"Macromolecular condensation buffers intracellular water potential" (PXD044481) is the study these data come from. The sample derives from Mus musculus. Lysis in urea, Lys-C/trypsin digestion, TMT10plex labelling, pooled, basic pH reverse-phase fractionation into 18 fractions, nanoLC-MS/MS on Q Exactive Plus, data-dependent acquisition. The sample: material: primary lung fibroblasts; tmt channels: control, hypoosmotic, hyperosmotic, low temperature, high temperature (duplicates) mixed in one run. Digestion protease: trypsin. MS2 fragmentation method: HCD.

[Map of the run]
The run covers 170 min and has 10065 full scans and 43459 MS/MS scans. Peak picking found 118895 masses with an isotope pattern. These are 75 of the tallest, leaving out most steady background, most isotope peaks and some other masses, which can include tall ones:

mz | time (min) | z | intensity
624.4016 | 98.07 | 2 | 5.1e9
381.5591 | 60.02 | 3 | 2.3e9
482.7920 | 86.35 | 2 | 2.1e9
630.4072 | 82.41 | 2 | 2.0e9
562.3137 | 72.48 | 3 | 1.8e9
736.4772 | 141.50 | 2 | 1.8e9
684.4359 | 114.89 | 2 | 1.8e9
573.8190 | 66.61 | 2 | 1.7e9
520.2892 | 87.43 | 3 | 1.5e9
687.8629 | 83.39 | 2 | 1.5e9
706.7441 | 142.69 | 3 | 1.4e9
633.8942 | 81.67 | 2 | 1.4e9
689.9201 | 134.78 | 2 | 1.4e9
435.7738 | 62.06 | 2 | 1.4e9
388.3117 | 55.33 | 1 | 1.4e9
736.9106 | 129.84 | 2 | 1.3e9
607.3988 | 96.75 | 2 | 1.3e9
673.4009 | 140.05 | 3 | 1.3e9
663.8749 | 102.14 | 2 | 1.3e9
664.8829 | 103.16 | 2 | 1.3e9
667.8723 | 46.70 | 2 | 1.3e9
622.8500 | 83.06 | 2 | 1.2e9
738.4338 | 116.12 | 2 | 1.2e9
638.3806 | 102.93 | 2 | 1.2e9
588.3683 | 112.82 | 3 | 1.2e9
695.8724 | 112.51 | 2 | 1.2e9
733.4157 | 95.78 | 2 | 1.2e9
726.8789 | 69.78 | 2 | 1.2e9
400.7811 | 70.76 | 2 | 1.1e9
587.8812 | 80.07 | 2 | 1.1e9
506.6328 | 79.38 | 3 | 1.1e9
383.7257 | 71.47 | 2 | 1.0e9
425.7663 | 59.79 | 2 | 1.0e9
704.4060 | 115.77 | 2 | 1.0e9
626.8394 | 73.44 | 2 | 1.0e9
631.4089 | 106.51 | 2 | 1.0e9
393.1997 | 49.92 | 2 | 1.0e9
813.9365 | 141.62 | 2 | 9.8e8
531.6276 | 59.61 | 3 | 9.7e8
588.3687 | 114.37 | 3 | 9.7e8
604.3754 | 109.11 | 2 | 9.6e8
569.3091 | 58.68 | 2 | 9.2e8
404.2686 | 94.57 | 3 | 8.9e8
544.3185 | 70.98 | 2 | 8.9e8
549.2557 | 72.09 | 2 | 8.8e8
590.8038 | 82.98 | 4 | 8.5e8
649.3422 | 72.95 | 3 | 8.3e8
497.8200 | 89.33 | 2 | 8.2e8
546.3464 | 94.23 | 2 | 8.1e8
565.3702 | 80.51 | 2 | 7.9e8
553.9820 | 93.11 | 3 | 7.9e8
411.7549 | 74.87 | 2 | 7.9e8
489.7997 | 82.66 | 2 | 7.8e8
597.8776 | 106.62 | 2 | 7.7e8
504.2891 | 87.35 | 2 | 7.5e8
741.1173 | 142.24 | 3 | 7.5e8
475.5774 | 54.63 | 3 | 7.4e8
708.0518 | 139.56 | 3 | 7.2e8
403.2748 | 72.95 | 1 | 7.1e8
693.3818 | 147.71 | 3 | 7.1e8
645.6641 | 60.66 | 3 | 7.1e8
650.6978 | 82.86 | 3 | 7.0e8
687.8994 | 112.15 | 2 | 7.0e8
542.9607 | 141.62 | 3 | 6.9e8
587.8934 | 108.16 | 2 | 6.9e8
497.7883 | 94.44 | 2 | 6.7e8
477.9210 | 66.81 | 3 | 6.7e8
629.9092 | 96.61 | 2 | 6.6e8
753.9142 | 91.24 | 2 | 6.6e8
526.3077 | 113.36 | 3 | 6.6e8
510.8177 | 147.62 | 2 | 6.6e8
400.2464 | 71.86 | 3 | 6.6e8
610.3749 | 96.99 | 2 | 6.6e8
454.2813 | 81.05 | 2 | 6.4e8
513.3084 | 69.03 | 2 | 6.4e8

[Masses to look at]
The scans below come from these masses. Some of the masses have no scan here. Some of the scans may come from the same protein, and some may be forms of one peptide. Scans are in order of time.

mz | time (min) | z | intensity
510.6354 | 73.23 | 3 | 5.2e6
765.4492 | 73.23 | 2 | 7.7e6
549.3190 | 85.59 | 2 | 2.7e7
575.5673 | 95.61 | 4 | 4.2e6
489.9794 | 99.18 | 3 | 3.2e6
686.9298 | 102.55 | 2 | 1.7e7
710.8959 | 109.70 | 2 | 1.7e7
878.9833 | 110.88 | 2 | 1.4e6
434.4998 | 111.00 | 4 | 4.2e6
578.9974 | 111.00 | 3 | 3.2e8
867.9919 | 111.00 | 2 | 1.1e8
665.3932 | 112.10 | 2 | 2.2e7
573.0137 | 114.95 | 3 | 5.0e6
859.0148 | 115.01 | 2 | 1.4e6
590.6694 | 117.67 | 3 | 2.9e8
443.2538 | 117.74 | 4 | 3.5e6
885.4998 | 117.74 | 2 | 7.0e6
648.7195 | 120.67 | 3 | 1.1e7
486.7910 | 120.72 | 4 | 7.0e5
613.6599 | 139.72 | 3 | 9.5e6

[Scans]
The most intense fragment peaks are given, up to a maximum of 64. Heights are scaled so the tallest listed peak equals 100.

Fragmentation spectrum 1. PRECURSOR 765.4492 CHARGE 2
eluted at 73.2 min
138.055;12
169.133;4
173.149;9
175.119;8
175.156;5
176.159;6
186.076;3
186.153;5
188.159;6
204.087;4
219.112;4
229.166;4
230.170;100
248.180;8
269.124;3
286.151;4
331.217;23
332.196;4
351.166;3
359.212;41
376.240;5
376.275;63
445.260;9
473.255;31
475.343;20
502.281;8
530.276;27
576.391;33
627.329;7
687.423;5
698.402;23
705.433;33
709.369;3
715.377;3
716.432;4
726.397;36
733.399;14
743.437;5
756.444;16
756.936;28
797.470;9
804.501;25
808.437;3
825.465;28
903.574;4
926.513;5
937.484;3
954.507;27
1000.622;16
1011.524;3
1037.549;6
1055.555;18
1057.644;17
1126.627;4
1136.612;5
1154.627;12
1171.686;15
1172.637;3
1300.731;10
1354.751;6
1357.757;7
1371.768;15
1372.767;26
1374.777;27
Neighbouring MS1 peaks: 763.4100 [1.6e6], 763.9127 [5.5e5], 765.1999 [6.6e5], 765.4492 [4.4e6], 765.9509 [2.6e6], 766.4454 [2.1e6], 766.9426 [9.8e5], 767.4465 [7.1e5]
Candidates:
- [TMT6plex]-ENGPVVETVK[TMT6plex] (firm)
Protein: Polyribonucleotide nucleotidyltransferase 1, mitochondrial (Pnpt1, Q8K1R3)
Fragment annotation:
138.055;12 (n/a)
169.133;4 (n/a)
173.149;9 (n/a)
175.119;8 (n/a)
175.156;5 (n/a)
176.159;6 (n/a)
186.076;3 (n/a)
186.153;5 (n/a)
188.159;6 (n/a)
204.087;4 (n/a)
219.112;4 (n/a)
229.166;4 (n/a)
230.170;100 (tag ion)
248.180;8 (n/a)
269.124;3 (NGP internal)
286.151;4 (n/a)
331.217;23 (a1)
332.196;4 (n/a)
351.166;3 (n/a)
359.212;41 (b1)
376.240;5 (n/a)
376.275;63 (y1)
445.260;9 (a2)
473.255;31 (b2)
475.343;20 (y2)
502.281;8 (a3)
530.276;27 (b3)
576.391;33 (y3)
627.329;7 (b4)
687.423;5 (y4-H2O)
698.402;23 (a5)
705.433;33 (y4)
709.369;3 (b5-NH3)
715.377;3 (n/a)
716.432;4 (n/a)
726.397;36 (b5)
733.399;14 (n/a)
743.437;5 (n/a)
756.444;16 (precursor-H2O(2+))
756.936;28 (precursor-NH3(2+))
797.470;9 (a6)
804.501;25 (y5)
808.437;3 (b6-NH3)
825.465;28 (b6)
903.574;4 (y6)
926.513;5 (a7)
937.484;3 (b7-NH3)
954.507;27 (b7)
1000.622;16 (y7)
1011.524;3 (n/a)
1037.549;6 (b8-H2O)
1055.555;18 (b8)
1057.644;17 (y8)
1126.627;4 (a9)
1136.612;5 (b9-H2O)
1154.627;12 (b9)
1171.686;15 (y9)
1172.637;3 (n/a)
1300.731;10 (n/a)
1354.751;6 (n/a)
1357.757;7 (n/a)
1371.768;15 (n/a)
1372.767;26 (n/a)
1374.777;27 (n/a)

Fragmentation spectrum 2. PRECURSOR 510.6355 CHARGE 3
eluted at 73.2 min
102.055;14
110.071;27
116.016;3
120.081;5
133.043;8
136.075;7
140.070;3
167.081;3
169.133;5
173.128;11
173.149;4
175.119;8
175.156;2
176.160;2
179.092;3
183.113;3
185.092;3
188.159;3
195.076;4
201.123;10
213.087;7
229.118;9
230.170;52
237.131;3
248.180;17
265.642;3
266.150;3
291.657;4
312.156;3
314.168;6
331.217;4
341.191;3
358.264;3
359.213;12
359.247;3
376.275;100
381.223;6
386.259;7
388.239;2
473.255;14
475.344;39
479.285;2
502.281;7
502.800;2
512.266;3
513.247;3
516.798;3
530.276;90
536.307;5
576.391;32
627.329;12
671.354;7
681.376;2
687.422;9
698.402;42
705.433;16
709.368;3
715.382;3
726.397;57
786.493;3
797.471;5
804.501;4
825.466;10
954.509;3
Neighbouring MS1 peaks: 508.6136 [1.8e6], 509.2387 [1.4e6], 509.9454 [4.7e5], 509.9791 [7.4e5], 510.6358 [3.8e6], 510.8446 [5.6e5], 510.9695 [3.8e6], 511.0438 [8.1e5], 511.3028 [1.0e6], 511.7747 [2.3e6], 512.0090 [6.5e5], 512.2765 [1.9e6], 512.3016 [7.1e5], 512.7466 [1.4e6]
The same neutral mass as scan 1, at another charge and at about the same time. Shared peaks include that scan's b5, b6, b7, y1, y2, y3, y4 and y5.
Candidates:
- [TMT6plex]-ENGPVVETVK[TMT6plex] (firm)
Protein: Polyribonucleotide nucleotidyltransferase 1, mitochondrial (Pnpt1, Q8K1R3)
Fragment annotation:
102.055;14 (immonium E)
110.071;27 (n/a)
116.016;3 (n/a)
120.081;5 (n/a)
133.043;8 (n/a)
136.075;7 (n/a)
140.070;3 (n/a)
167.081;3 (n/a)
169.133;5 (n/a)
173.128;11 (TV-CO internal)
173.149;4 (n/a)
175.119;8 (n/a)
175.156;2 (n/a)
176.160;2 (n/a)
179.092;3 (n/a)
183.113;3 (TV-H2O internal)
185.092;3 (n/a)
188.159;3 (n/a)
195.076;4 (n/a)
201.123;10 (TV internal)
213.087;7 (n/a)
229.118;9 (VE internal)
230.170;52 (tag ion)
237.131;3 (n/a)
248.180;17 (n/a)
265.642;3 (n/a)
266.150;3 (n/a)
291.657;4 (n/a)
312.156;3 (n/a)
314.168;6 (n/a)
331.217;4 (a1)
341.191;3 (n/a)
358.264;3 (y1-H2O)
359.213;12 (b1)
359.247;3 (y1-NH3)
376.275;100 (y1)
381.223;6 (n/a)
386.259;7 (n/a)
388.239;2 (n/a)
473.255;14 (b2)
475.344;39 (y2)
479.285;2 (n/a)
502.281;7 (a3)
502.800;2 (n/a)
512.266;3 (b3-H2O)
513.247;3 (b3-NH3)
516.798;3 (n/a)
530.276;90 (b3)
536.307;5 (n/a)
576.391;32 (y3)
627.329;12 (b4)
671.354;7 (n/a)
681.376;2 (n/a)
687.422;9 (y4-H2O)
698.402;42 (a5)
705.433;16 (y4)
709.368;3 (b5-NH3)
715.382;3 (n/a)
726.397;57 (b5)
786.493;3 (y5-H2O)
797.471;5 (a6)
804.501;4 (y5)
825.466;10 (b6)
954.509;3 (b7)

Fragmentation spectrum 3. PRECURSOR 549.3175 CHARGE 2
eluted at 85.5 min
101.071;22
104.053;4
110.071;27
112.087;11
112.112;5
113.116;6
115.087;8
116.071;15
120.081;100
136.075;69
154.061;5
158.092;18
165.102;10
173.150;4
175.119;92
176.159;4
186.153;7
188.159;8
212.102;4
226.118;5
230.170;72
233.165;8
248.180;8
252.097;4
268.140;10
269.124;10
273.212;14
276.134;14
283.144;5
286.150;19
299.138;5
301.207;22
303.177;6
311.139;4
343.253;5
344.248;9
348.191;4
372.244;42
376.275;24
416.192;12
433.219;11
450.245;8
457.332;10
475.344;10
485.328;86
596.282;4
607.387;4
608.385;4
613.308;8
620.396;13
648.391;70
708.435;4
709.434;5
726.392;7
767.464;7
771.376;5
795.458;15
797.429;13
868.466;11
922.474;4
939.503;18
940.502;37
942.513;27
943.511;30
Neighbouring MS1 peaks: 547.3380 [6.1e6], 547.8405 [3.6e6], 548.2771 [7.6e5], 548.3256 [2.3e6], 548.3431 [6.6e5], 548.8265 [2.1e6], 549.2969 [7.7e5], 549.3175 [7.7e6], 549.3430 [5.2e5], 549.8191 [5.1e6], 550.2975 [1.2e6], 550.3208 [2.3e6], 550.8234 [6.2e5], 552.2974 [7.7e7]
Candidates:
- [TMT6plex]-AALYFQR (firm)
Protein: Cell division cycle protein 23 homolog (Cdc23, Q8BGZ4)
Fragment annotation:
101.071;22 (immonium Q)
104.053;4 (n/a)
110.071;27 (n/a)
112.087;11 (immonium R-NH3)
112.112;5 (n/a)
113.116;6 (n/a)
115.087;8 (n/a)
116.071;15 (n/a)
120.081;100 (immonium F)
136.075;69 (immonium Y)
154.061;5 (n/a)
158.092;18 (y1-NH3)
165.102;10 (n/a)
173.150;4 (n/a)
175.119;92 (y1)
176.159;4 (n/a)
186.153;7 (n/a)
188.159;8 (n/a)
212.102;4 (n/a)
226.118;5 (n/a)
230.170;72 (tag ion)
233.165;8 (n/a)
248.180;8 (n/a)
252.097;4 (n/a)
268.140;10 (n/a)
269.124;10 (n/a)
273.212;14 (a1)
276.134;14 (FQ internal)
283.144;5 (YF-CO internal)
286.150;19 (y2-NH3)
299.138;5 (n/a)
301.207;22 (b1)
303.177;6 (y2)
311.139;4 (YF internal)
343.253;5 (n/a)
344.248;9 (a2)
348.191;4 (ALY internal)
372.244;42 (b2)
376.275;24 (n/a)
416.192;12 (n/a)
433.219;11 (y3-NH3)
450.245;8 (y3)
457.332;10 (a3)
475.344;10 (n/a)
485.328;86 (b3)
596.282;4 (y4-NH3)
607.387;4 (n/a)
608.385;4 (n/a)
613.308;8 (y4)
620.396;13 (a4)
648.391;70 (b4)
708.435;4 (n/a)
709.434;5 (n/a)
726.392;7 (y5)
767.464;7 (a5)
771.376;5 (n/a)
795.458;15 (b5)
797.429;13 (y6)
868.466;11 (n/a)
922.474;4 (n/a)
939.503;18 (n/a)
940.502;37 (n/a)
942.513;27 (n/a)
943.511;30 (n/a)

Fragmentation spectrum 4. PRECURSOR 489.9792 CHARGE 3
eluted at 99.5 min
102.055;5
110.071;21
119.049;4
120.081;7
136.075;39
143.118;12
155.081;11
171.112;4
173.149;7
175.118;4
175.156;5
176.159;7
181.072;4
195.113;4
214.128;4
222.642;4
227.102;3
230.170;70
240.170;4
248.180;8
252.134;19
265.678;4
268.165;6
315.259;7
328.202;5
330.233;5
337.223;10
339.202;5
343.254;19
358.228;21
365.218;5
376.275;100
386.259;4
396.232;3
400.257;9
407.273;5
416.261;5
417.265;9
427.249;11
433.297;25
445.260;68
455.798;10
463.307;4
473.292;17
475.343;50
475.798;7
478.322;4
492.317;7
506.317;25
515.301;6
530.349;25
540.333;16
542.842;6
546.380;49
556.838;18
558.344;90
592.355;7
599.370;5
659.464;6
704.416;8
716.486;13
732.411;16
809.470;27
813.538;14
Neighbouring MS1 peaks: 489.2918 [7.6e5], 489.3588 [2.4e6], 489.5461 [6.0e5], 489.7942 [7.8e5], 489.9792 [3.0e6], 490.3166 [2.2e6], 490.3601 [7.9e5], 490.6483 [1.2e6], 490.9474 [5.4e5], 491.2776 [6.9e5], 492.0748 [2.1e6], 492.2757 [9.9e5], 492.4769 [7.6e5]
Candidates:
- [TMT6plex]-QSLPPGLAVK[TMT6plex] (firm)
Protein: Large ribosomal subunit protein eL38 (Rpl38, Q9JJI8)
Fragment annotation:
102.055;5 (n/a)
110.071;21 (n/a)
119.049;4 (n/a)
120.081;7 (n/a)
136.075;39 (n/a)
143.118;12 (GL-CO internal)
155.081;11 (PG internal)
171.112;4 (GL internal)
173.149;7 (n/a)
175.118;4 (n/a)
175.156;5 (n/a)
176.159;7 (n/a)
181.072;4 (n/a)
195.113;4 (PP internal)
214.128;4 (n/a)
222.642;4 (n/a)
227.102;3 (n/a)
230.170;70 (tag ion)
240.170;4 (n/a)
248.180;8 (n/a)
252.134;19 (PPG internal)
265.678;4 (n/a)
268.165;6 (PGL internal)
315.259;7 (n/a)
328.202;5 (n/a)
330.233;5 (y4(2+))
337.223;10 (n/a)
339.202;5 (PGLA internal)
343.254;19 (n/a)
358.228;21 (b1)
365.218;5 (LPPG internal)
376.275;100 (y1)
386.259;4 (n/a)
396.232;3 (n/a)
400.257;9 (n/a)
407.273;5 (y6(2+))
416.261;5 (n/a)
417.265;9 (a2)
427.249;11 (b2-H2O)
433.297;25 (n/a)
445.260;68 (b2)
455.798;10 (y7(2+))
463.307;4 (n/a)
473.292;17 (n/a)
475.343;50 (y2)
475.798;7 (n/a)
478.322;4 (n/a)
492.317;7 (n/a)
506.317;25 (n/a)
515.301;6 (n/a)
530.349;25 (a3)
540.333;16 (b3-H2O)
542.842;6 (n/a)
546.380;49 (y3)
556.838;18 (n/a)
558.344;90 (b3)
592.355;7 (n/a)
599.370;5 (n/a)
659.464;6 (y4)
704.416;8 (n/a)
716.486;13 (y5)
732.411;16 (n/a)
809.470;27 (b6)
813.538;14 (y6)

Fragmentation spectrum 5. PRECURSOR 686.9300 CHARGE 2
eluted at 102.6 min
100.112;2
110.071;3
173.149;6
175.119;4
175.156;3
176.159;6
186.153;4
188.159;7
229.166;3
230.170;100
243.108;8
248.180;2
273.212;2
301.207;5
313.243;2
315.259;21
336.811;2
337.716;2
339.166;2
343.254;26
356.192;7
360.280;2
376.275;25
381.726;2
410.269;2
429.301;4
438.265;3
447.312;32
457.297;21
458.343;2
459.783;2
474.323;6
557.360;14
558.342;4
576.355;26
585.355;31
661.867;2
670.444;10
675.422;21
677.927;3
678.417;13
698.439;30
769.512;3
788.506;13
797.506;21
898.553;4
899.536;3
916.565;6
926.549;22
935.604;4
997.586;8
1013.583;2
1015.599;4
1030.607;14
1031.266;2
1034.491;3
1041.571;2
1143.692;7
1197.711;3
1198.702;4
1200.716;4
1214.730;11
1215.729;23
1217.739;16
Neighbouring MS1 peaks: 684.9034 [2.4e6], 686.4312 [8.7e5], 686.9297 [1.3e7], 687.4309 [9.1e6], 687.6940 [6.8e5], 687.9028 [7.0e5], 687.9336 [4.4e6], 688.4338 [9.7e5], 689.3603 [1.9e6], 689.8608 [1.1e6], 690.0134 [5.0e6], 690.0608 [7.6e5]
Candidates:
- [TMT6plex]-LNQLVEAK[TMT6plex] (firm)
Protein: Cell division cycle protein 23 homolog (Cdc23, Q8BGZ4)
Fragment annotation:
100.112;2 (n/a)
110.071;3 (n/a)
173.149;6 (n/a)
175.119;4 (n/a)
175.156;3 (n/a)
176.159;6 (n/a)
186.153;4 (n/a)
188.159;7 (n/a)
229.166;3 (n/a)
230.170;100 (tag ion)
243.108;8 (NQ internal)
248.180;2 (n/a)
273.212;2 (n/a)
301.207;5 (n/a)
313.243;2 (n/a)
315.259;21 (a1)
336.811;2 (n/a)
337.716;2 (n/a)
339.166;2 (n/a)
343.254;26 (b1)
356.192;7 (NQL internal)
360.280;2 (n/a)
376.275;25 (y1)
381.726;2 (n/a)
410.269;2 (n/a)
429.301;4 (a2)
438.265;3 (n/a)
447.312;32 (y2)
457.297;21 (b2)
458.343;2 (n/a)
459.783;2 (n/a)
474.323;6 (n/a)
557.360;14 (a3)
558.342;4 (y3-H2O)
576.355;26 (y3)
585.355;31 (b3)
661.867;2 (n/a)
670.444;10 (a4)
675.422;21 (y4)
677.927;3 (precursor-H2O(2+))
678.417;13 (precursor-NH3(2+))
698.439;30 (b4)
769.512;3 (a5)
788.506;13 (y5)
797.506;21 (b5)
898.553;4 (y6-H2O)
899.536;3 (y6-NH3)
916.565;6 (y6)
926.549;22 (b6)
935.604;4 (n/a)
997.586;8 (b7)
1013.583;2 (y7-NH3)
1015.599;4 (n/a)
1030.607;14 (y7)
1031.266;2 (n/a)
1034.491;3 (n/a)
1041.571;2 (n/a)
1143.692;7 (n/a)
1197.711;3 (n/a)
1198.702;4 (n/a)
1200.716;4 (n/a)
1214.730;11 (n/a)
1215.729;23 (n/a)
1217.739;16 (n/a)

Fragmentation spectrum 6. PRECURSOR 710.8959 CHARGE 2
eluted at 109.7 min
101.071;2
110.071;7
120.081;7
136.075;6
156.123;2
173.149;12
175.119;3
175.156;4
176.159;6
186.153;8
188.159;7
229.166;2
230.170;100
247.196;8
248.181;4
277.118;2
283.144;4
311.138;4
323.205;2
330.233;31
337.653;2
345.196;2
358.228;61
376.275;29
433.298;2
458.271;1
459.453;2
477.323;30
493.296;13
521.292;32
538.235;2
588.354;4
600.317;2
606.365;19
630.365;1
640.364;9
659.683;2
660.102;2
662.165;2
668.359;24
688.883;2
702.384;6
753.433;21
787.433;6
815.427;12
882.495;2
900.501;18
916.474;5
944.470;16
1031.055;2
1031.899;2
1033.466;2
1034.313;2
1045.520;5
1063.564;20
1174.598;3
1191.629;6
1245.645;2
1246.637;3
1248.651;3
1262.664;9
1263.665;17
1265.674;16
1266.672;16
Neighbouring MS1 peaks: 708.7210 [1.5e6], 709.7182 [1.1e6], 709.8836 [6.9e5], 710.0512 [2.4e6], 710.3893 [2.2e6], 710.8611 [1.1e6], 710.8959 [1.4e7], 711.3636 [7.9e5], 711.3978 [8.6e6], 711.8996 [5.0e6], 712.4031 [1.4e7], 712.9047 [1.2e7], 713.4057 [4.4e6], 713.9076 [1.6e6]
Candidates:
- [TMT6plex]-QYFFETK[TMT6plex] (firm)
Protein: Beta-nerve growth factor (Ngf, P01139)
Fragment annotation:
101.071;2 (immonium Q)
110.071;7 (n/a)
120.081;7 (immonium F)
136.075;6 (immonium Y)
156.123;2 (n/a)
173.149;12 (n/a)
175.119;3 (n/a)
175.156;4 (n/a)
176.159;6 (n/a)
186.153;8 (n/a)
188.159;7 (n/a)
229.166;2 (n/a)
230.170;100 (tag ion)
247.196;8 (n/a)
248.181;4 (n/a)
277.118;2 (FE internal)
283.144;4 (YF-CO internal)
311.138;4 (YF internal)
323.205;2 (n/a)
330.233;31 (a1)
337.653;2 (n/a)
345.196;2 (n/a)
358.228;61 (b1)
376.275;29 (y1)
433.298;2 (n/a)
458.271;1 (n/a)
459.453;2 (n/a)
477.323;30 (y2)
493.296;13 (a2)
521.292;32 (b2)
538.235;2 (n/a)
588.354;4 (y3-H2O)
600.317;2 (n/a)
606.365;19 (y3)
630.365;1 (n/a)
640.364;9 (a3)
659.683;2 (n/a)
660.102;2 (n/a)
662.165;2 (n/a)
668.359;24 (b3)
688.883;2 (n/a)
702.384;6 (precursor-NH3(2+))
753.433;21 (y4)
787.433;6 (a4)
815.427;12 (b4)
882.495;2 (y5-H2O)
900.501;18 (y5)
916.474;5 (a5)
944.470;16 (b5)
1031.055;2 (n/a)
1031.899;2 (n/a)
1033.466;2 (n/a)
1034.313;2 (n/a)
1045.520;5 (b6)
1063.564;20 (y6)
1174.598;3 (n/a)
1191.629;6 (n/a)
1245.645;2 (n/a)
1246.637;3 (n/a)
1248.651;3 (n/a)
1262.664;9 (n/a)
1263.665;17 (n/a)
1265.674;16 (n/a)
1266.672;16 (n/a)

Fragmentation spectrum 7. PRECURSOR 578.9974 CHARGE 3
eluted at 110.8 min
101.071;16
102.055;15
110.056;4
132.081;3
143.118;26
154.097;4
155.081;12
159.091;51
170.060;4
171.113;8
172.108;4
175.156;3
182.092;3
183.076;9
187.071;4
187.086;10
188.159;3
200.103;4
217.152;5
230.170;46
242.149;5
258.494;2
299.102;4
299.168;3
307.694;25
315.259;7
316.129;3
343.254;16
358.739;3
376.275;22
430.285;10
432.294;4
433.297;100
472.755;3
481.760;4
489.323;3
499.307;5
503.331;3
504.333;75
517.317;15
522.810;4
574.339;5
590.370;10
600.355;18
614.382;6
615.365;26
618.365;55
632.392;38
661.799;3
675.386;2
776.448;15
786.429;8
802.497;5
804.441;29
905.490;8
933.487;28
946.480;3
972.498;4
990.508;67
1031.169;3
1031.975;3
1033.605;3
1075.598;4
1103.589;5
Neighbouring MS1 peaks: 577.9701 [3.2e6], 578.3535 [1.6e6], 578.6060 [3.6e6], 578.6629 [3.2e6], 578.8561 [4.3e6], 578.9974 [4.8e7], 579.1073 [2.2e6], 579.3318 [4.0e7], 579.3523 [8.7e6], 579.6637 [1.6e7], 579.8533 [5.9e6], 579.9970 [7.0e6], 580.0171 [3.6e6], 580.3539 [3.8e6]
Candidates:
- [TMT6plex]-LSSTWEGIQAGK[TMT6plex] (firm)
Protein: Transaldolase (Taldo1, Q93092)
Fragment annotation:
101.071;16 (immonium Q)
102.055;15 (immonium E)
110.056;4 (n/a)
132.081;3 (n/a)
143.118;26 (GI-CO internal)
154.097;4 (n/a)
155.081;12 (n/a)
159.091;51 (immonium W)
170.060;4 (n/a)
171.113;8 (GI internal)
172.108;4 (QA-CO internal)
175.156;3 (n/a)
182.092;3 (n/a)
183.076;9 (n/a)
187.071;4 (EG internal)
187.086;10 (n/a)
188.159;3 (n/a)
200.103;4 (QA internal)
217.152;5 (y2(2+))
230.170;46 (tag ion)
242.149;5 (IQ internal)
258.494;2 (n/a)
299.102;4 (n/a)
299.168;3 (GIQ internal)
307.694;25 (n/a)
315.259;7 (a1)
316.129;3 (WE internal)
343.254;16 (b1)
358.739;3 (n/a)
376.275;22 (y1)
430.285;10 (b2)
432.294;4 (n/a)
433.297;100 (y2)
472.755;3 (n/a)
481.760;4 (n/a)
489.323;3 (a3)
499.307;5 (b3-H2O)
503.331;3 (n/a)
504.333;75 (y3)
517.317;15 (b3)
522.810;4 (n/a)
574.339;5 (n/a)
590.370;10 (a4)
600.355;18 (b4-H2O)
614.382;6 (y4-H2O)
615.365;26 (y4-NH3)
618.365;55 (b4)
632.392;38 (y4)
661.799;3 (n/a)
675.386;2 (n/a)
776.448;15 (a5)
786.429;8 (b5-H2O)
802.497;5 (y6)
804.441;29 (b5)
905.490;8 (a6)
933.487;28 (b6)
946.480;3 (n/a)
972.498;4 (b7-H2O)
990.508;67 (b7)
1031.169;3 (n/a)
1031.975;3 (n/a)
1033.605;3 (n/a)
1075.598;4 (a8)
1103.589;5 (b8)

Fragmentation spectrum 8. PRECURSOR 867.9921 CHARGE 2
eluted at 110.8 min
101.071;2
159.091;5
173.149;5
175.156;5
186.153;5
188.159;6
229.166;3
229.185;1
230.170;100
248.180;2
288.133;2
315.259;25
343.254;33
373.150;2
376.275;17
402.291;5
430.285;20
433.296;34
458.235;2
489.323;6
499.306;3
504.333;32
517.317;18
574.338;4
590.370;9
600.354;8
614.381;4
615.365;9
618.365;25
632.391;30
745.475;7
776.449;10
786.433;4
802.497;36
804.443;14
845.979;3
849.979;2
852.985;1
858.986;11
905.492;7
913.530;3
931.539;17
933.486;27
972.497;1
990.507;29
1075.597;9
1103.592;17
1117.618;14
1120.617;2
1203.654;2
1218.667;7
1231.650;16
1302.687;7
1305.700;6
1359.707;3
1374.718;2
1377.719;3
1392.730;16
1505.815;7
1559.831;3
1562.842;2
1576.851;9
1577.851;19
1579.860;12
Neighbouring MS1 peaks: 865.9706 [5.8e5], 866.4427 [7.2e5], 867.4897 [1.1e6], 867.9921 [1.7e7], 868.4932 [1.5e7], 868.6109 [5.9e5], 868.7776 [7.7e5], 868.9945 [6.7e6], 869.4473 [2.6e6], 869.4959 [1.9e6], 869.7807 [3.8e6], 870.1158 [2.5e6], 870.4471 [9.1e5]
The same neutral mass as scan 7, at another charge and at about the same time. The peaks in common include scan 7's b6, b7, b8, y1, y2, y3, y4 and y6.
Candidates:
- [TMT6plex]-LSSTWEGIQAGK[TMT6plex] (firm)
Protein: Transaldolase (Taldo1, Q93092)
Fragment annotation:
101.071;2 (immonium Q)
159.091;5 (immonium W)
173.149;5 (n/a)
175.156;5 (n/a)
186.153;5 (n/a)
188.159;6 (n/a)
229.166;3 (n/a)
229.185;1 (n/a)
230.170;100 (tag ion)
248.180;2 (n/a)
288.133;2 (TW internal)
315.259;25 (a1)
343.254;33 (b1)
373.150;2 (WEG internal)
376.275;17 (y1)
402.291;5 (a2)
430.285;20 (b2)
433.296;34 (y2)
458.235;2 (n/a)
489.323;6 (a3)
499.306;3 (b3-H2O)
504.333;32 (y3)
517.317;18 (b3)
574.338;4 (n/a)
590.370;9 (a4)
600.354;8 (b4-H2O)
614.381;4 (y4-H2O)
615.365;9 (y4-NH3)
618.365;25 (b4)
632.391;30 (y4)
745.475;7 (y5)
776.449;10 (a5)
786.433;4 (b5-H2O)
802.497;36 (y6)
804.443;14 (b5)
845.979;3 (n/a)
849.979;2 (n/a)
852.985;1 (n/a)
858.986;11 (precursor-H2O(2+))
905.492;7 (a6)
913.530;3 (y7-H2O)
931.539;17 (y7)
933.486;27 (b6)
972.497;1 (b7-H2O)
990.507;29 (b7)
1075.597;9 (a8)
1103.592;17 (b8)
1117.618;14 (y8)
1120.617;2 (n/a)
1203.654;2 (a9)
1218.667;7 (y9)
1231.650;16 (b9)
1302.687;7 (b10)
1305.700;6 (y10)
1359.707;3 (b11)
1374.718;2 (y11-H2O)
1377.719;3 (n/a)
1392.730;16 (y11)
1505.815;7 (n/a)
1559.831;3 (n/a)
1562.842;2 (n/a)
1576.851;9 (n/a)
1577.851;19 (n/a)
1579.860;12 (n/a)

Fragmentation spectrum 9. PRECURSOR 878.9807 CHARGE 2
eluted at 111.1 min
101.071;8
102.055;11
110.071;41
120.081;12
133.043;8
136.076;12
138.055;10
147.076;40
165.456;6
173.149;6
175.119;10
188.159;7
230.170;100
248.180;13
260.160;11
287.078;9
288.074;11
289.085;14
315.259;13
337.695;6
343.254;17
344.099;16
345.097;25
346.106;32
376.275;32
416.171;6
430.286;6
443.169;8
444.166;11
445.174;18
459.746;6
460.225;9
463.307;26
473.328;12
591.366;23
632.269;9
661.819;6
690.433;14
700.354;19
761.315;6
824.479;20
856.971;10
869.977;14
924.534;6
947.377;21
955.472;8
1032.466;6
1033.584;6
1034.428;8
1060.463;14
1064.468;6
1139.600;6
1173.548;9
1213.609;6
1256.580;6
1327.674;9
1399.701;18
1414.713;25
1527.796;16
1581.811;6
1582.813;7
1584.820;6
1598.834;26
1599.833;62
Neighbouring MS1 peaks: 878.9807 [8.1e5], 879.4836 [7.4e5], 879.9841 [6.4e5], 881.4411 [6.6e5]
Candidates:
- [TMT6plex]-LSSTWEGIQAGK[TMT6plex], carrying a sodium ion in place of a proton (+21.982 Da) at an undetermined site (tentative)
Protein: Transaldolase (Taldo1, Q93092), if the peptide is right
Fragment annotation:
101.071;8 (immonium Q)
102.055;11 (n/a)
110.071;41 (n/a)
120.081;12 (n/a)
133.043;8 (n/a)
136.076;12 (n/a)
138.055;10 (n/a)
147.076;40 (n/a)
165.456;6 (n/a)
173.149;6 (n/a)
175.119;10 (n/a)
188.159;7 (n/a)
230.170;100 (tag ion)
248.180;13 (n/a)
260.160;11 (n/a)
287.078;9 (n/a)
288.074;11 (n/a)
289.085;14 (n/a)
315.259;13 (a1)
337.695;6 (n/a)
343.254;17 (b1)
344.099;16 (n/a)
345.097;25 (n/a)
346.106;32 (n/a)
376.275;32 (y1)
416.171;6 (n/a)
430.286;6 (b2)
443.169;8 (n/a)
444.166;11 (n/a)
445.174;18 (n/a)
459.746;6 (n/a)
460.225;9 (n/a)
463.307;26 (n/a)
473.328;12 (n/a)
591.366;23 (n/a)
632.269;9 (n/a)
661.819;6 (n/a)
690.433;14 (n/a)
700.354;19 (n/a)
761.315;6 (n/a)
824.479;20 (n/a)
856.971;10 (n/a)
869.977;14 (precursor-H2O(2+))
924.534;6 (n/a)
947.377;21 (n/a)
955.472;8 (b6)
1032.466;6 (n/a)
1033.584;6 (n/a)
1034.428;8 (n/a)
1060.463;14 (n/a)
1064.468;6 (n/a)
1139.600;6 (y8)
1173.548;9 (n/a)
1213.609;6 (n/a)
1256.580;6 (n/a)
1327.674;9 (y10)
1399.701;18 (n/a)
1414.713;25 (y11)
1527.796;16 (n/a)
1581.811;6 (n/a)
1582.813;7 (n/a)
1584.820;6 (n/a)
1598.834;26 (n/a)
1599.833;62 (n/a)

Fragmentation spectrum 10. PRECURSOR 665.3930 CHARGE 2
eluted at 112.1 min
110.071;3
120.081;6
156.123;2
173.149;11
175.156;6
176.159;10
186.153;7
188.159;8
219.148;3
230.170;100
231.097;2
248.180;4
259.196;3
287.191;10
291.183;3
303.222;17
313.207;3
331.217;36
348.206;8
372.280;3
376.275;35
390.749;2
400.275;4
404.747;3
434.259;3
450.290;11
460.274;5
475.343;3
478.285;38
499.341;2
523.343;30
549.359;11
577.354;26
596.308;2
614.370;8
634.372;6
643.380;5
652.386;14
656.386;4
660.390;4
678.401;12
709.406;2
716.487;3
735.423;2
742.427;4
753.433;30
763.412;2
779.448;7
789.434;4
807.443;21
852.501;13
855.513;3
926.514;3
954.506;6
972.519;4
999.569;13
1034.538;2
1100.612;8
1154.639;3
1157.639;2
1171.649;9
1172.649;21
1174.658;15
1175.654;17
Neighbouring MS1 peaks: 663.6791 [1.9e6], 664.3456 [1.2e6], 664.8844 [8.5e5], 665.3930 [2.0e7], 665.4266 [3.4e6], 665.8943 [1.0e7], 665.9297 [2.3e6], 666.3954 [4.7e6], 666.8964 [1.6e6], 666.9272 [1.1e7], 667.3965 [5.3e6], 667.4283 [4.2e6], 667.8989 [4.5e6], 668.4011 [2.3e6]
Candidates:
- [TMT6plex]-TFVTEFK[TMT6plex] (firm)
Protein: Protein HEG homolog 1 (Heg1, E9Q7X6)
Fragment annotation:
110.071;3 (n/a)
120.081;6 (immonium F)
156.123;2 (n/a)
173.149;11 (n/a)
175.156;6 (n/a)
176.159;10 (n/a)
186.153;7 (n/a)
188.159;8 (n/a)
219.148;3 (n/a)
230.170;100 (tag ion)
231.097;2 (TE internal)
248.180;4 (n/a)
259.196;3 (n/a)
287.191;10 (n/a)
291.183;3 (n/a)
303.222;17 (a1)
313.207;3 (n/a)
331.217;36 (b1)
348.206;8 (n/a)
372.280;3 (n/a)
376.275;35 (y1)
390.749;2 (n/a)
400.275;4 (n/a)
404.747;3 (n/a)
434.259;3 (n/a)
450.290;11 (a2)
460.274;5 (b2-H2O)
475.343;3 (n/a)
478.285;38 (b2)
499.341;2 (n/a)
523.343;30 (y2)
549.359;11 (a3)
577.354;26 (b3)
596.308;2 (n/a)
614.370;8 (n/a)
634.372;6 (y3-H2O)
643.380;5 (n/a)
652.386;14 (y3)
656.386;4 (precursor-H2O(2+))
660.390;4 (b4-H2O)
678.401;12 (b4)
709.406;2 (n/a)
716.487;3 (n/a)
735.423;2 (y4-H2O)
742.427;4 (n/a)
753.433;30 (y4)
763.412;2 (n/a)
779.448;7 (a5)
789.434;4 (b5-H2O)
807.443;21 (b5)
852.501;13 (y5)
855.513;3 (n/a)
926.514;3 (a6)
954.506;6 (b6)
972.519;4 (n/a)
999.569;13 (y6)
1034.538;2 (n/a)
1100.612;8 (n/a)
1154.639;3 (n/a)
1157.639;2 (n/a)
1171.649;9 (n/a)
1172.649;21 (n/a)
1174.658;15 (n/a)
1175.654;17 (n/a)

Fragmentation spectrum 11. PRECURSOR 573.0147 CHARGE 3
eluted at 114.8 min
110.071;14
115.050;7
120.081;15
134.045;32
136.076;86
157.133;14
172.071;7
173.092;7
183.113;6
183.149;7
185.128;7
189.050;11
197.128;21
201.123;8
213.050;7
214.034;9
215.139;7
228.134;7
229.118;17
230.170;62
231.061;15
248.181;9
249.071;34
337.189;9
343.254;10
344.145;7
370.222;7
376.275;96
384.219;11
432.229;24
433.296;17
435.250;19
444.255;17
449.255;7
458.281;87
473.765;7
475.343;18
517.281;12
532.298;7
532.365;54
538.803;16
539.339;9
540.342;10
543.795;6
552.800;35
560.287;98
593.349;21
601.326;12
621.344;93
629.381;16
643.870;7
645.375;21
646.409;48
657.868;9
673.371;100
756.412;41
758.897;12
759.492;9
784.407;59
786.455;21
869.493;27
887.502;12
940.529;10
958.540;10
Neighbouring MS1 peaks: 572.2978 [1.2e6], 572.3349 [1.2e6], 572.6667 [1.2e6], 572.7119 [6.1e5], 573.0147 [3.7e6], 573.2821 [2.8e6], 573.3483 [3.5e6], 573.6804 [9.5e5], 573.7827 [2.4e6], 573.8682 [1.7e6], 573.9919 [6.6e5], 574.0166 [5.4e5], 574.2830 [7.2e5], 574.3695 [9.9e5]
Candidates:
- [TMT6plex]-SDQIITAINGVK[TMT6plex] (firm)
Protein: Polyribonucleotide nucleotidyltransferase 1, mitochondrial (Pnpt1, Q8K1R3)
Fragment annotation:
110.071;14 (n/a)
115.050;7 (n/a)
120.081;15 (n/a)
134.045;32 (n/a)
136.076;86 (n/a)
157.133;14 (n/a)
172.071;7 (n/a)
173.092;7 (n/a)
183.113;6 (n/a)
183.149;7 (n/a)
185.128;7 (n/a)
189.050;11 (n/a)
197.128;21 (n/a)
201.123;8 (n/a)
213.050;7 (n/a)
214.034;9 (n/a)
215.139;7 (n/a)
228.134;7 (n/a)
229.118;17 (n/a)
230.170;62 (tag ion)
231.061;15 (n/a)
248.181;9 (n/a)
249.071;34 (n/a)
337.189;9 (n/a)
343.254;10 (n/a)
344.145;7 (n/a)
370.222;7 (n/a)
376.275;96 (y1)
384.219;11 (n/a)
432.229;24 (b2)
433.296;17 (n/a)
435.250;19 (n/a)
444.255;17 (n/a)
449.255;7 (n/a)
458.281;87 (n/a)
473.765;7 (n/a)
475.343;18 (y2)
517.281;12 (n/a)
532.298;7 (n/a)
532.365;54 (y3)
538.803;16 (n/a)
539.339;9 (n/a)
540.342;10 (n/a)
543.795;6 (n/a)
552.800;35 (n/a)
560.287;98 (b3)
593.349;21 (n/a)
601.326;12 (n/a)
621.344;93 (n/a)
629.381;16 (y4-NH3)
643.870;7 (n/a)
645.375;21 (a4)
646.409;48 (y4)
657.868;9 (n/a)
673.371;100 (b4)
756.412;41 (n/a)
758.897;12 (n/a)
759.492;9 (y5)
784.407;59 (n/a)
786.455;21 (b5)
869.493;27 (b6-H2O)
887.502;12 (b6)
940.529;10 (b7-H2O)
958.540;10 (b7)

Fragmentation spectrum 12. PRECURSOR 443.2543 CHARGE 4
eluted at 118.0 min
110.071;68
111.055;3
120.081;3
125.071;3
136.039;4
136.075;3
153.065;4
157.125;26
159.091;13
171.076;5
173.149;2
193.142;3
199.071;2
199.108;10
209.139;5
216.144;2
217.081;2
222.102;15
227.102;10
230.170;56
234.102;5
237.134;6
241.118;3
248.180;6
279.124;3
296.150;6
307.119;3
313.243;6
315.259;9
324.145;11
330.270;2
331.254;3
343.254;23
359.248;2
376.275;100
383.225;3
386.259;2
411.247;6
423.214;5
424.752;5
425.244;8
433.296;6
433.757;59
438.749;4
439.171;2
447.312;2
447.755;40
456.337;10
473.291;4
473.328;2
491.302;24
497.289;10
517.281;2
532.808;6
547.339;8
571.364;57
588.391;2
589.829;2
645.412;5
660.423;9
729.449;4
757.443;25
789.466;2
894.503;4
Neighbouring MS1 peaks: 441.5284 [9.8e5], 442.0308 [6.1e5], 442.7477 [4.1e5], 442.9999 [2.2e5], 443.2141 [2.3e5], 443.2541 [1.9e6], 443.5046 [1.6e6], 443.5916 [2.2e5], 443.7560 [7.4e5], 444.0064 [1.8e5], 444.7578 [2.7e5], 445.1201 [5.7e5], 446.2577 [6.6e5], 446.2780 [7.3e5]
Candidates:
- [TMT6plex]-ILDWHVANTDK[TMT6plex] (firm)
Protein: Transaldolase (Taldo1, Q93092)
Fragment annotation:
110.071;68 (immonium H)
111.055;3 (n/a)
120.081;3 (n/a)
125.071;3 (n/a)
136.039;4 (n/a)
136.075;3 (n/a)
153.065;4 (n/a)
157.125;26 (n/a)
159.091;13 (immonium W)
171.076;5 (n/a)
173.149;2 (n/a)
193.142;3 (n/a)
199.071;2 (TD-H2O internal)
199.108;10 (n/a)
209.139;5 (HV-CO internal)
216.144;2 (n/a)
217.081;2 (TD internal)
222.102;15 (n/a)
227.102;10 (n/a)
230.170;56 (tag ion)
234.102;5 (n/a)
237.134;6 (HV internal)
241.118;3 (n/a)
248.180;6 (n/a)
279.124;3 (n/a)
296.150;6 (WH-CO internal)
307.119;3 (n/a)
313.243;6 (n/a)
315.259;9 (a1)
324.145;11 (WH internal)
330.270;2 (n/a)
331.254;3 (n/a)
343.254;23 (b1)
359.248;2 (y1-NH3)
376.275;100 (y1)
383.225;3 (n/a)
386.259;2 (n/a)
411.247;6 (n/a)
423.214;5 (WHV internal)
424.752;5 (n/a)
425.244;8 (n/a)
433.296;6 (n/a)
433.757;59 (n/a)
438.749;4 (y6(2+))
439.171;2 (DWH internal)
447.312;2 (n/a)
447.755;40 (b5(2+))
456.337;10 (b2)
473.291;4 (y2-H2O)
473.328;2 (n/a)
491.302;24 (y2)
497.289;10 (b6(2+))
517.281;2 (n/a)
532.808;6 (b7(2+))
547.339;8 (n/a)
571.364;57 (b3)
588.391;2 (n/a)
589.829;2 (b8(2+))
645.412;5 (n/a)
660.423;9 (n/a)
729.449;4 (a4)
757.443;25 (b4)
789.466;2 (n/a)
894.503;4 (b5)

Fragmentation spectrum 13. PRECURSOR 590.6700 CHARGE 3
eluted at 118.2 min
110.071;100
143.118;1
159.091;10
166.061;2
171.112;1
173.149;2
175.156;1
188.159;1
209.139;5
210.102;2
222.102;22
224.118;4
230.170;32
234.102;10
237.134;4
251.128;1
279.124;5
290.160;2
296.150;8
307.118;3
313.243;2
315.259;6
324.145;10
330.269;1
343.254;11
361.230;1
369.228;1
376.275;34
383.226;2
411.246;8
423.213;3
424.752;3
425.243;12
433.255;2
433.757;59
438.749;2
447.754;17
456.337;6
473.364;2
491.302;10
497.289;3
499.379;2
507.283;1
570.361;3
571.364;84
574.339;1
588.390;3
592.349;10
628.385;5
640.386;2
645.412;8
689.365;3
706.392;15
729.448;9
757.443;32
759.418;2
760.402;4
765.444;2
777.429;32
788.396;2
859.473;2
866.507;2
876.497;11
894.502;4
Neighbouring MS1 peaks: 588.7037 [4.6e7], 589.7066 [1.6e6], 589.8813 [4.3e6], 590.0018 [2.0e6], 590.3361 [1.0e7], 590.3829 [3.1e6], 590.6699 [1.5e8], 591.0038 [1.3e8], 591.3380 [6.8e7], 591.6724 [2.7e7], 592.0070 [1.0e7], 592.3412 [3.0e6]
The same neutral mass as scan 12, in a different charge state and at about the same time. The peaks in common include scan 12's b3, b4, b5, b5(2+), b6(2+), y1, y2 and y6(2+).
Candidates:
- [TMT6plex]-ILDWHVANTDK[TMT6plex] (firm)
Protein: Transaldolase (Taldo1, Q93092)
Fragment annotation:
110.071;100 (immonium H)
143.118;1 (VA-CO internal)
159.091;10 (immonium W)
166.061;2 (n/a)
171.112;1 (VA internal)
173.149;2 (n/a)
175.156;1 (n/a)
188.159;1 (n/a)
209.139;5 (HV-CO internal)
210.102;2 (n/a)
222.102;22 (n/a)
224.118;4 (n/a)
230.170;32 (tag ion)
234.102;10 (n/a)
237.134;4 (HV internal)
251.128;1 (n/a)
279.124;5 (n/a)
290.160;2 (n/a)
296.150;8 (WH-CO internal)
307.118;3 (n/a)
313.243;2 (n/a)
315.259;6 (a1)
324.145;10 (WH internal)
330.269;1 (n/a)
343.254;11 (b1)
361.230;1 (n/a)
369.228;1 (n/a)
376.275;34 (y1)
383.226;2 (n/a)
411.246;8 (n/a)
423.213;3 (WHV internal)
424.752;3 (n/a)
425.243;12 (n/a)
433.255;2 (n/a)
433.757;59 (n/a)
438.749;2 (y6(2+))
447.754;17 (b5(2+))
456.337;6 (b2)
473.364;2 (n/a)
491.302;10 (y2)
497.289;3 (b6(2+))
499.379;2 (n/a)
507.283;1 (y7(2+))
570.361;3 (n/a)
571.364;84 (b3)
574.339;1 (y3-H2O)
588.390;3 (n/a)
592.349;10 (y3)
628.385;5 (n/a)
640.386;2 (n/a)
645.412;8 (n/a)
689.365;3 (y4-NH3)
706.392;15 (y4)
729.448;9 (a4)
757.443;32 (b4)
759.418;2 (y5-H2O)
760.402;4 (y5-NH3)
765.444;2 (n/a)
777.429;32 (y5)
788.396;2 (n/a)
859.473;2 (y6-NH3)
866.507;2 (a5)
876.497;11 (y6)
894.502;4 (b5)

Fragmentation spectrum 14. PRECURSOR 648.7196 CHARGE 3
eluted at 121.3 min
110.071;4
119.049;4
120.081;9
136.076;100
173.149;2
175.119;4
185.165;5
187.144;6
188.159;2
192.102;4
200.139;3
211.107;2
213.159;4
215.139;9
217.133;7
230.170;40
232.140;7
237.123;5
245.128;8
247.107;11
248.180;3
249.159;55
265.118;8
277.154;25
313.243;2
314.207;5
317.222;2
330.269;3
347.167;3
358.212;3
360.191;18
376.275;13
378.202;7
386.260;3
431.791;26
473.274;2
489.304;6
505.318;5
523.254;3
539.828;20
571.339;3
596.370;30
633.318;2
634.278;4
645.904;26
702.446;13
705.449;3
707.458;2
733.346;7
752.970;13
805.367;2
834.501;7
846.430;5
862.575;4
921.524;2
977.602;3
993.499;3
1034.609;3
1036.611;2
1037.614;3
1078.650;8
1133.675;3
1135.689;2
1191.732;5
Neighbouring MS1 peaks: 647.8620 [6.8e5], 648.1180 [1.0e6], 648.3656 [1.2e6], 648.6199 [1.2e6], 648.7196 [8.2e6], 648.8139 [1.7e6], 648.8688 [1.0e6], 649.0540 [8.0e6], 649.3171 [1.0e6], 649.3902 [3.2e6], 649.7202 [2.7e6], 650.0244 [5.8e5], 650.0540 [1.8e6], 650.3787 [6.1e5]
Candidates:
- YLYTLVITDK[TMT6plex]EK[TMT6plex] (firm)
Protein: Large ribosomal subunit protein eL38 (Rpl38, Q9JJI8)
Fragment annotation:
110.071;4 (n/a)
119.049;4 (n/a)
120.081;9 (n/a)
136.076;100 (immonium Y)
173.149;2 (n/a)
175.119;4 (n/a)
185.165;5 (LV-CO internal)
187.144;6 (TL-CO internal)
188.159;2 (n/a)
192.102;4 (n/a)
200.139;3 (n/a)
211.107;2 (n/a)
213.159;4 (LV internal)
215.139;9 (TL internal)
217.133;7 (n/a)
230.170;40 (tag ion)
232.140;7 (n/a)
237.123;5 (YT-CO internal)
245.128;8 (n/a)
247.107;11 (YT-H2O internal)
248.180;3 (n/a)
249.159;55 (a2)
265.118;8 (YT internal)
277.154;25 (b2)
313.243;2 (n/a)
314.207;5 (TLV internal)
317.222;2 (n/a)
330.269;3 (n/a)
347.167;3 (n/a)
358.212;3 (n/a)
360.191;18 (LYT-H2O internal)
376.275;13 (y1)
378.202;7 (LYT internal)
386.260;3 (n/a)
431.791;26 (y3(2+))
473.274;2 (n/a)
489.304;6 (y4(2+))
505.318;5 (y2)
523.254;3 (b4-H2O)
539.828;20 (y5(2+))
571.339;3 (n/a)
596.370;30 (y6(2+))
633.318;2 (n/a)
634.278;4 (n/a)
645.904;26 (y7(2+))
702.446;13 (y8(2+))
705.449;3 (n/a)
707.458;2 (n/a)
733.346;7 (n/a)
752.970;13 (y9(2+))
805.367;2 (n/a)
834.501;7 (y10(2+))
846.430;5 (n/a)
862.575;4 (y3)
921.524;2 (n/a)
977.602;3 (y4)
993.499;3 (n/a)
1034.609;3 (n/a)
1036.611;2 (n/a)
1037.614;3 (n/a)
1078.650;8 (y5)
1133.675;3 (n/a)
1135.689;2 (n/a)
1191.732;5 (y6)

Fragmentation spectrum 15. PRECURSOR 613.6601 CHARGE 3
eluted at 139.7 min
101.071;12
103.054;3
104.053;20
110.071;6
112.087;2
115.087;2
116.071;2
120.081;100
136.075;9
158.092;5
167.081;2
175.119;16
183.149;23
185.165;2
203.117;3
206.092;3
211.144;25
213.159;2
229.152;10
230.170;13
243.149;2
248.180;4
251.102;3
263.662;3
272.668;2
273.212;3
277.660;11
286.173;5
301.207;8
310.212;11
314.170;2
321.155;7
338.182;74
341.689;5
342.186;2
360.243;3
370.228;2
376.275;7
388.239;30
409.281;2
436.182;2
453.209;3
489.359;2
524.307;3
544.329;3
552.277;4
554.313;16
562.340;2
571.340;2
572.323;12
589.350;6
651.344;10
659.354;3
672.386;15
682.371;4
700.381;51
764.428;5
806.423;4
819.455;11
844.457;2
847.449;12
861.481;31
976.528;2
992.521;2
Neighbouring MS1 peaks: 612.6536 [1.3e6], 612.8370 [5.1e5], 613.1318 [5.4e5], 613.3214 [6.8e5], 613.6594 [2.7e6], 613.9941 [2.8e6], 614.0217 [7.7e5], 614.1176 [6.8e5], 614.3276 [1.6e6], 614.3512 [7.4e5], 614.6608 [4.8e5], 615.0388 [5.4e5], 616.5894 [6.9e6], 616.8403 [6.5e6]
Candidates:
- [TMT6plex]-ASPSQFMPLVVDYR (firm)
Protein: Polyribonucleotide nucleotidyltransferase 1, mitochondrial (Pnpt1, Q8K1R3)
Fragment annotation:
101.071;12 (immonium Q)
103.054;3 (n/a)
104.053;20 (immonium M)
110.071;6 (n/a)
112.087;2 (immonium R-NH3)
115.087;2 (n/a)
116.071;2 (n/a)
120.081;100 (immonium F)
136.075;9 (immonium Y)
158.092;5 (y1-NH3)
167.081;2 (n/a)
175.119;16 (y1)
183.149;23 (PL-CO internal)
185.165;2 (LV-CO internal)
203.117;3 (n/a)
206.092;3 (n/a)
211.144;25 (PL internal)
213.159;2 (LV internal)
229.152;10 (n/a)
230.170;13 (tag ion)
243.149;2 (n/a)
248.180;4 (n/a)
251.102;3 (n/a)
263.662;3 (n/a)
272.668;2 (n/a)
273.212;3 (a1)
277.660;11 (n/a)
286.173;5 (n/a)
301.207;8 (b1)
310.212;11 (PLV internal)
314.170;2 (VVD internal)
321.155;7 (y2-NH3)
338.182;74 (y2)
341.689;5 (n/a)
342.186;2 (MPL internal)
360.243;3 (a2)
370.228;2 (b2-H2O)
376.275;7 (n/a)
388.239;30 (b2)
409.281;2 (PLVV internal)
436.182;2 (y3-NH3)
453.209;3 (y3)
489.359;2 (n/a)
524.307;3 (PLVVD internal)
544.329;3 (a4)
552.277;4 (y4)
554.313;16 (b4-H2O)
562.340;2 (n/a)
571.340;2 (n/a)
572.323;12 (b4)
589.350;6 (n/a)
651.344;10 (y5)
659.354;3 (n/a)
672.386;15 (a5)
682.371;4 (b5-H2O)
700.381;51 (b5)
764.428;5 (y6)
806.423;4 (n/a)
819.455;11 (a6)
844.457;2 (y7-NH3)
847.449;12 (b6)
861.481;31 (y7)
976.528;2 (n/a)
992.521;2 (y8)

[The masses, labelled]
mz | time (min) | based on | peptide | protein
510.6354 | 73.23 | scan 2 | [TMT6plex]-ENGPVVETVK[TMT6plex] | Pnpt1
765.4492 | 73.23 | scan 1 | [TMT6plex]-ENGPVVETVK[TMT6plex] | Pnpt1
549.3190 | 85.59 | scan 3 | [TMT6plex]-AALYFQR | Cdc23
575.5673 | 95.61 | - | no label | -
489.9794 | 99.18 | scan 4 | [TMT6plex]-QSLPPGLAVK[TMT6plex] | Rpl38
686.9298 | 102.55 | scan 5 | [TMT6plex]-LNQLVEAK[TMT6plex] | Cdc23
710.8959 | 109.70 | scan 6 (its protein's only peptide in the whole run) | [TMT6plex]-QYFFETK[TMT6plex] | Ngf (rests on one peptide)
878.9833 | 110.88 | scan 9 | [TMT6plex]-LSSTWEGIQAGK[TMT6plex] plus a sodium ion in place of a proton (+21.982 Da), site not determined (only a guess) | Taldo1, if the peptide is right
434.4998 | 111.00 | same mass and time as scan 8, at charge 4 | [TMT6plex]-LSSTWEGIQAGK[TMT6plex] | Taldo1
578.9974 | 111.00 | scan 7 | [TMT6plex]-LSSTWEGIQAGK[TMT6plex] | Taldo1
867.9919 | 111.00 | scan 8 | [TMT6plex]-LSSTWEGIQAGK[TMT6plex] | Taldo1
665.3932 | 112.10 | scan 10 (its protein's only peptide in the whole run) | [TMT6plex]-TFVTEFK[TMT6plex] | Heg1 (rests on one peptide)
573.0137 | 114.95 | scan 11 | [TMT6plex]-SDQIITAINGVK[TMT6plex] | Pnpt1
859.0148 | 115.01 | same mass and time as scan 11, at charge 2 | [TMT6plex]-SDQIITAINGVK[TMT6plex] | Pnpt1
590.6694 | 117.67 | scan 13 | [TMT6plex]-ILDWHVANTDK[TMT6plex] | Taldo1
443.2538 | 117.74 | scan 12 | [TMT6plex]-ILDWHVANTDK[TMT6plex] | Taldo1
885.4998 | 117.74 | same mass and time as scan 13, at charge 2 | [TMT6plex]-ILDWHVANTDK[TMT6plex] | Taldo1
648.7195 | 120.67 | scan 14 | YLYTLVITDK[TMT6plex]EK[TMT6plex] | Rpl38
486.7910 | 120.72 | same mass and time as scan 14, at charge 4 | YLYTLVITDK[TMT6plex]EK[TMT6plex] | Rpl38
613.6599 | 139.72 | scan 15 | [TMT6plex]-ASPSQFMPLVVDYR | Pnpt1

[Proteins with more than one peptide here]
- Scans 1, 2, 11 and 15: 3 peptides of Polyribonucleotide nucleotidyltransferase 1, mitochondrial (Pnpt1, Q8K1R3). These scans cover residues 90-103, 408-419 and 602-611 of its 783 residues.
- Scans 3 and 5: 2 peptides of Cell division cycle protein 23 homolog (Cdc23, Q8BGZ4). These scans cover residues 350-356 and 446-453 of its 597 residues.
- Scans 4 and 14: 2 peptides of Large ribosomal subunit protein eL38 (Rpl38, Q9JJI8). These scans cover residues 41-52 and 58-67 of its 70 residues.
- Scans 7, 8, 12 and 13: 2 peptides of Transaldolase (Taldo1, Q93092). These scans cover residues 143-154 and 193-203 of its 337 residues. Scan 9 may belong here too.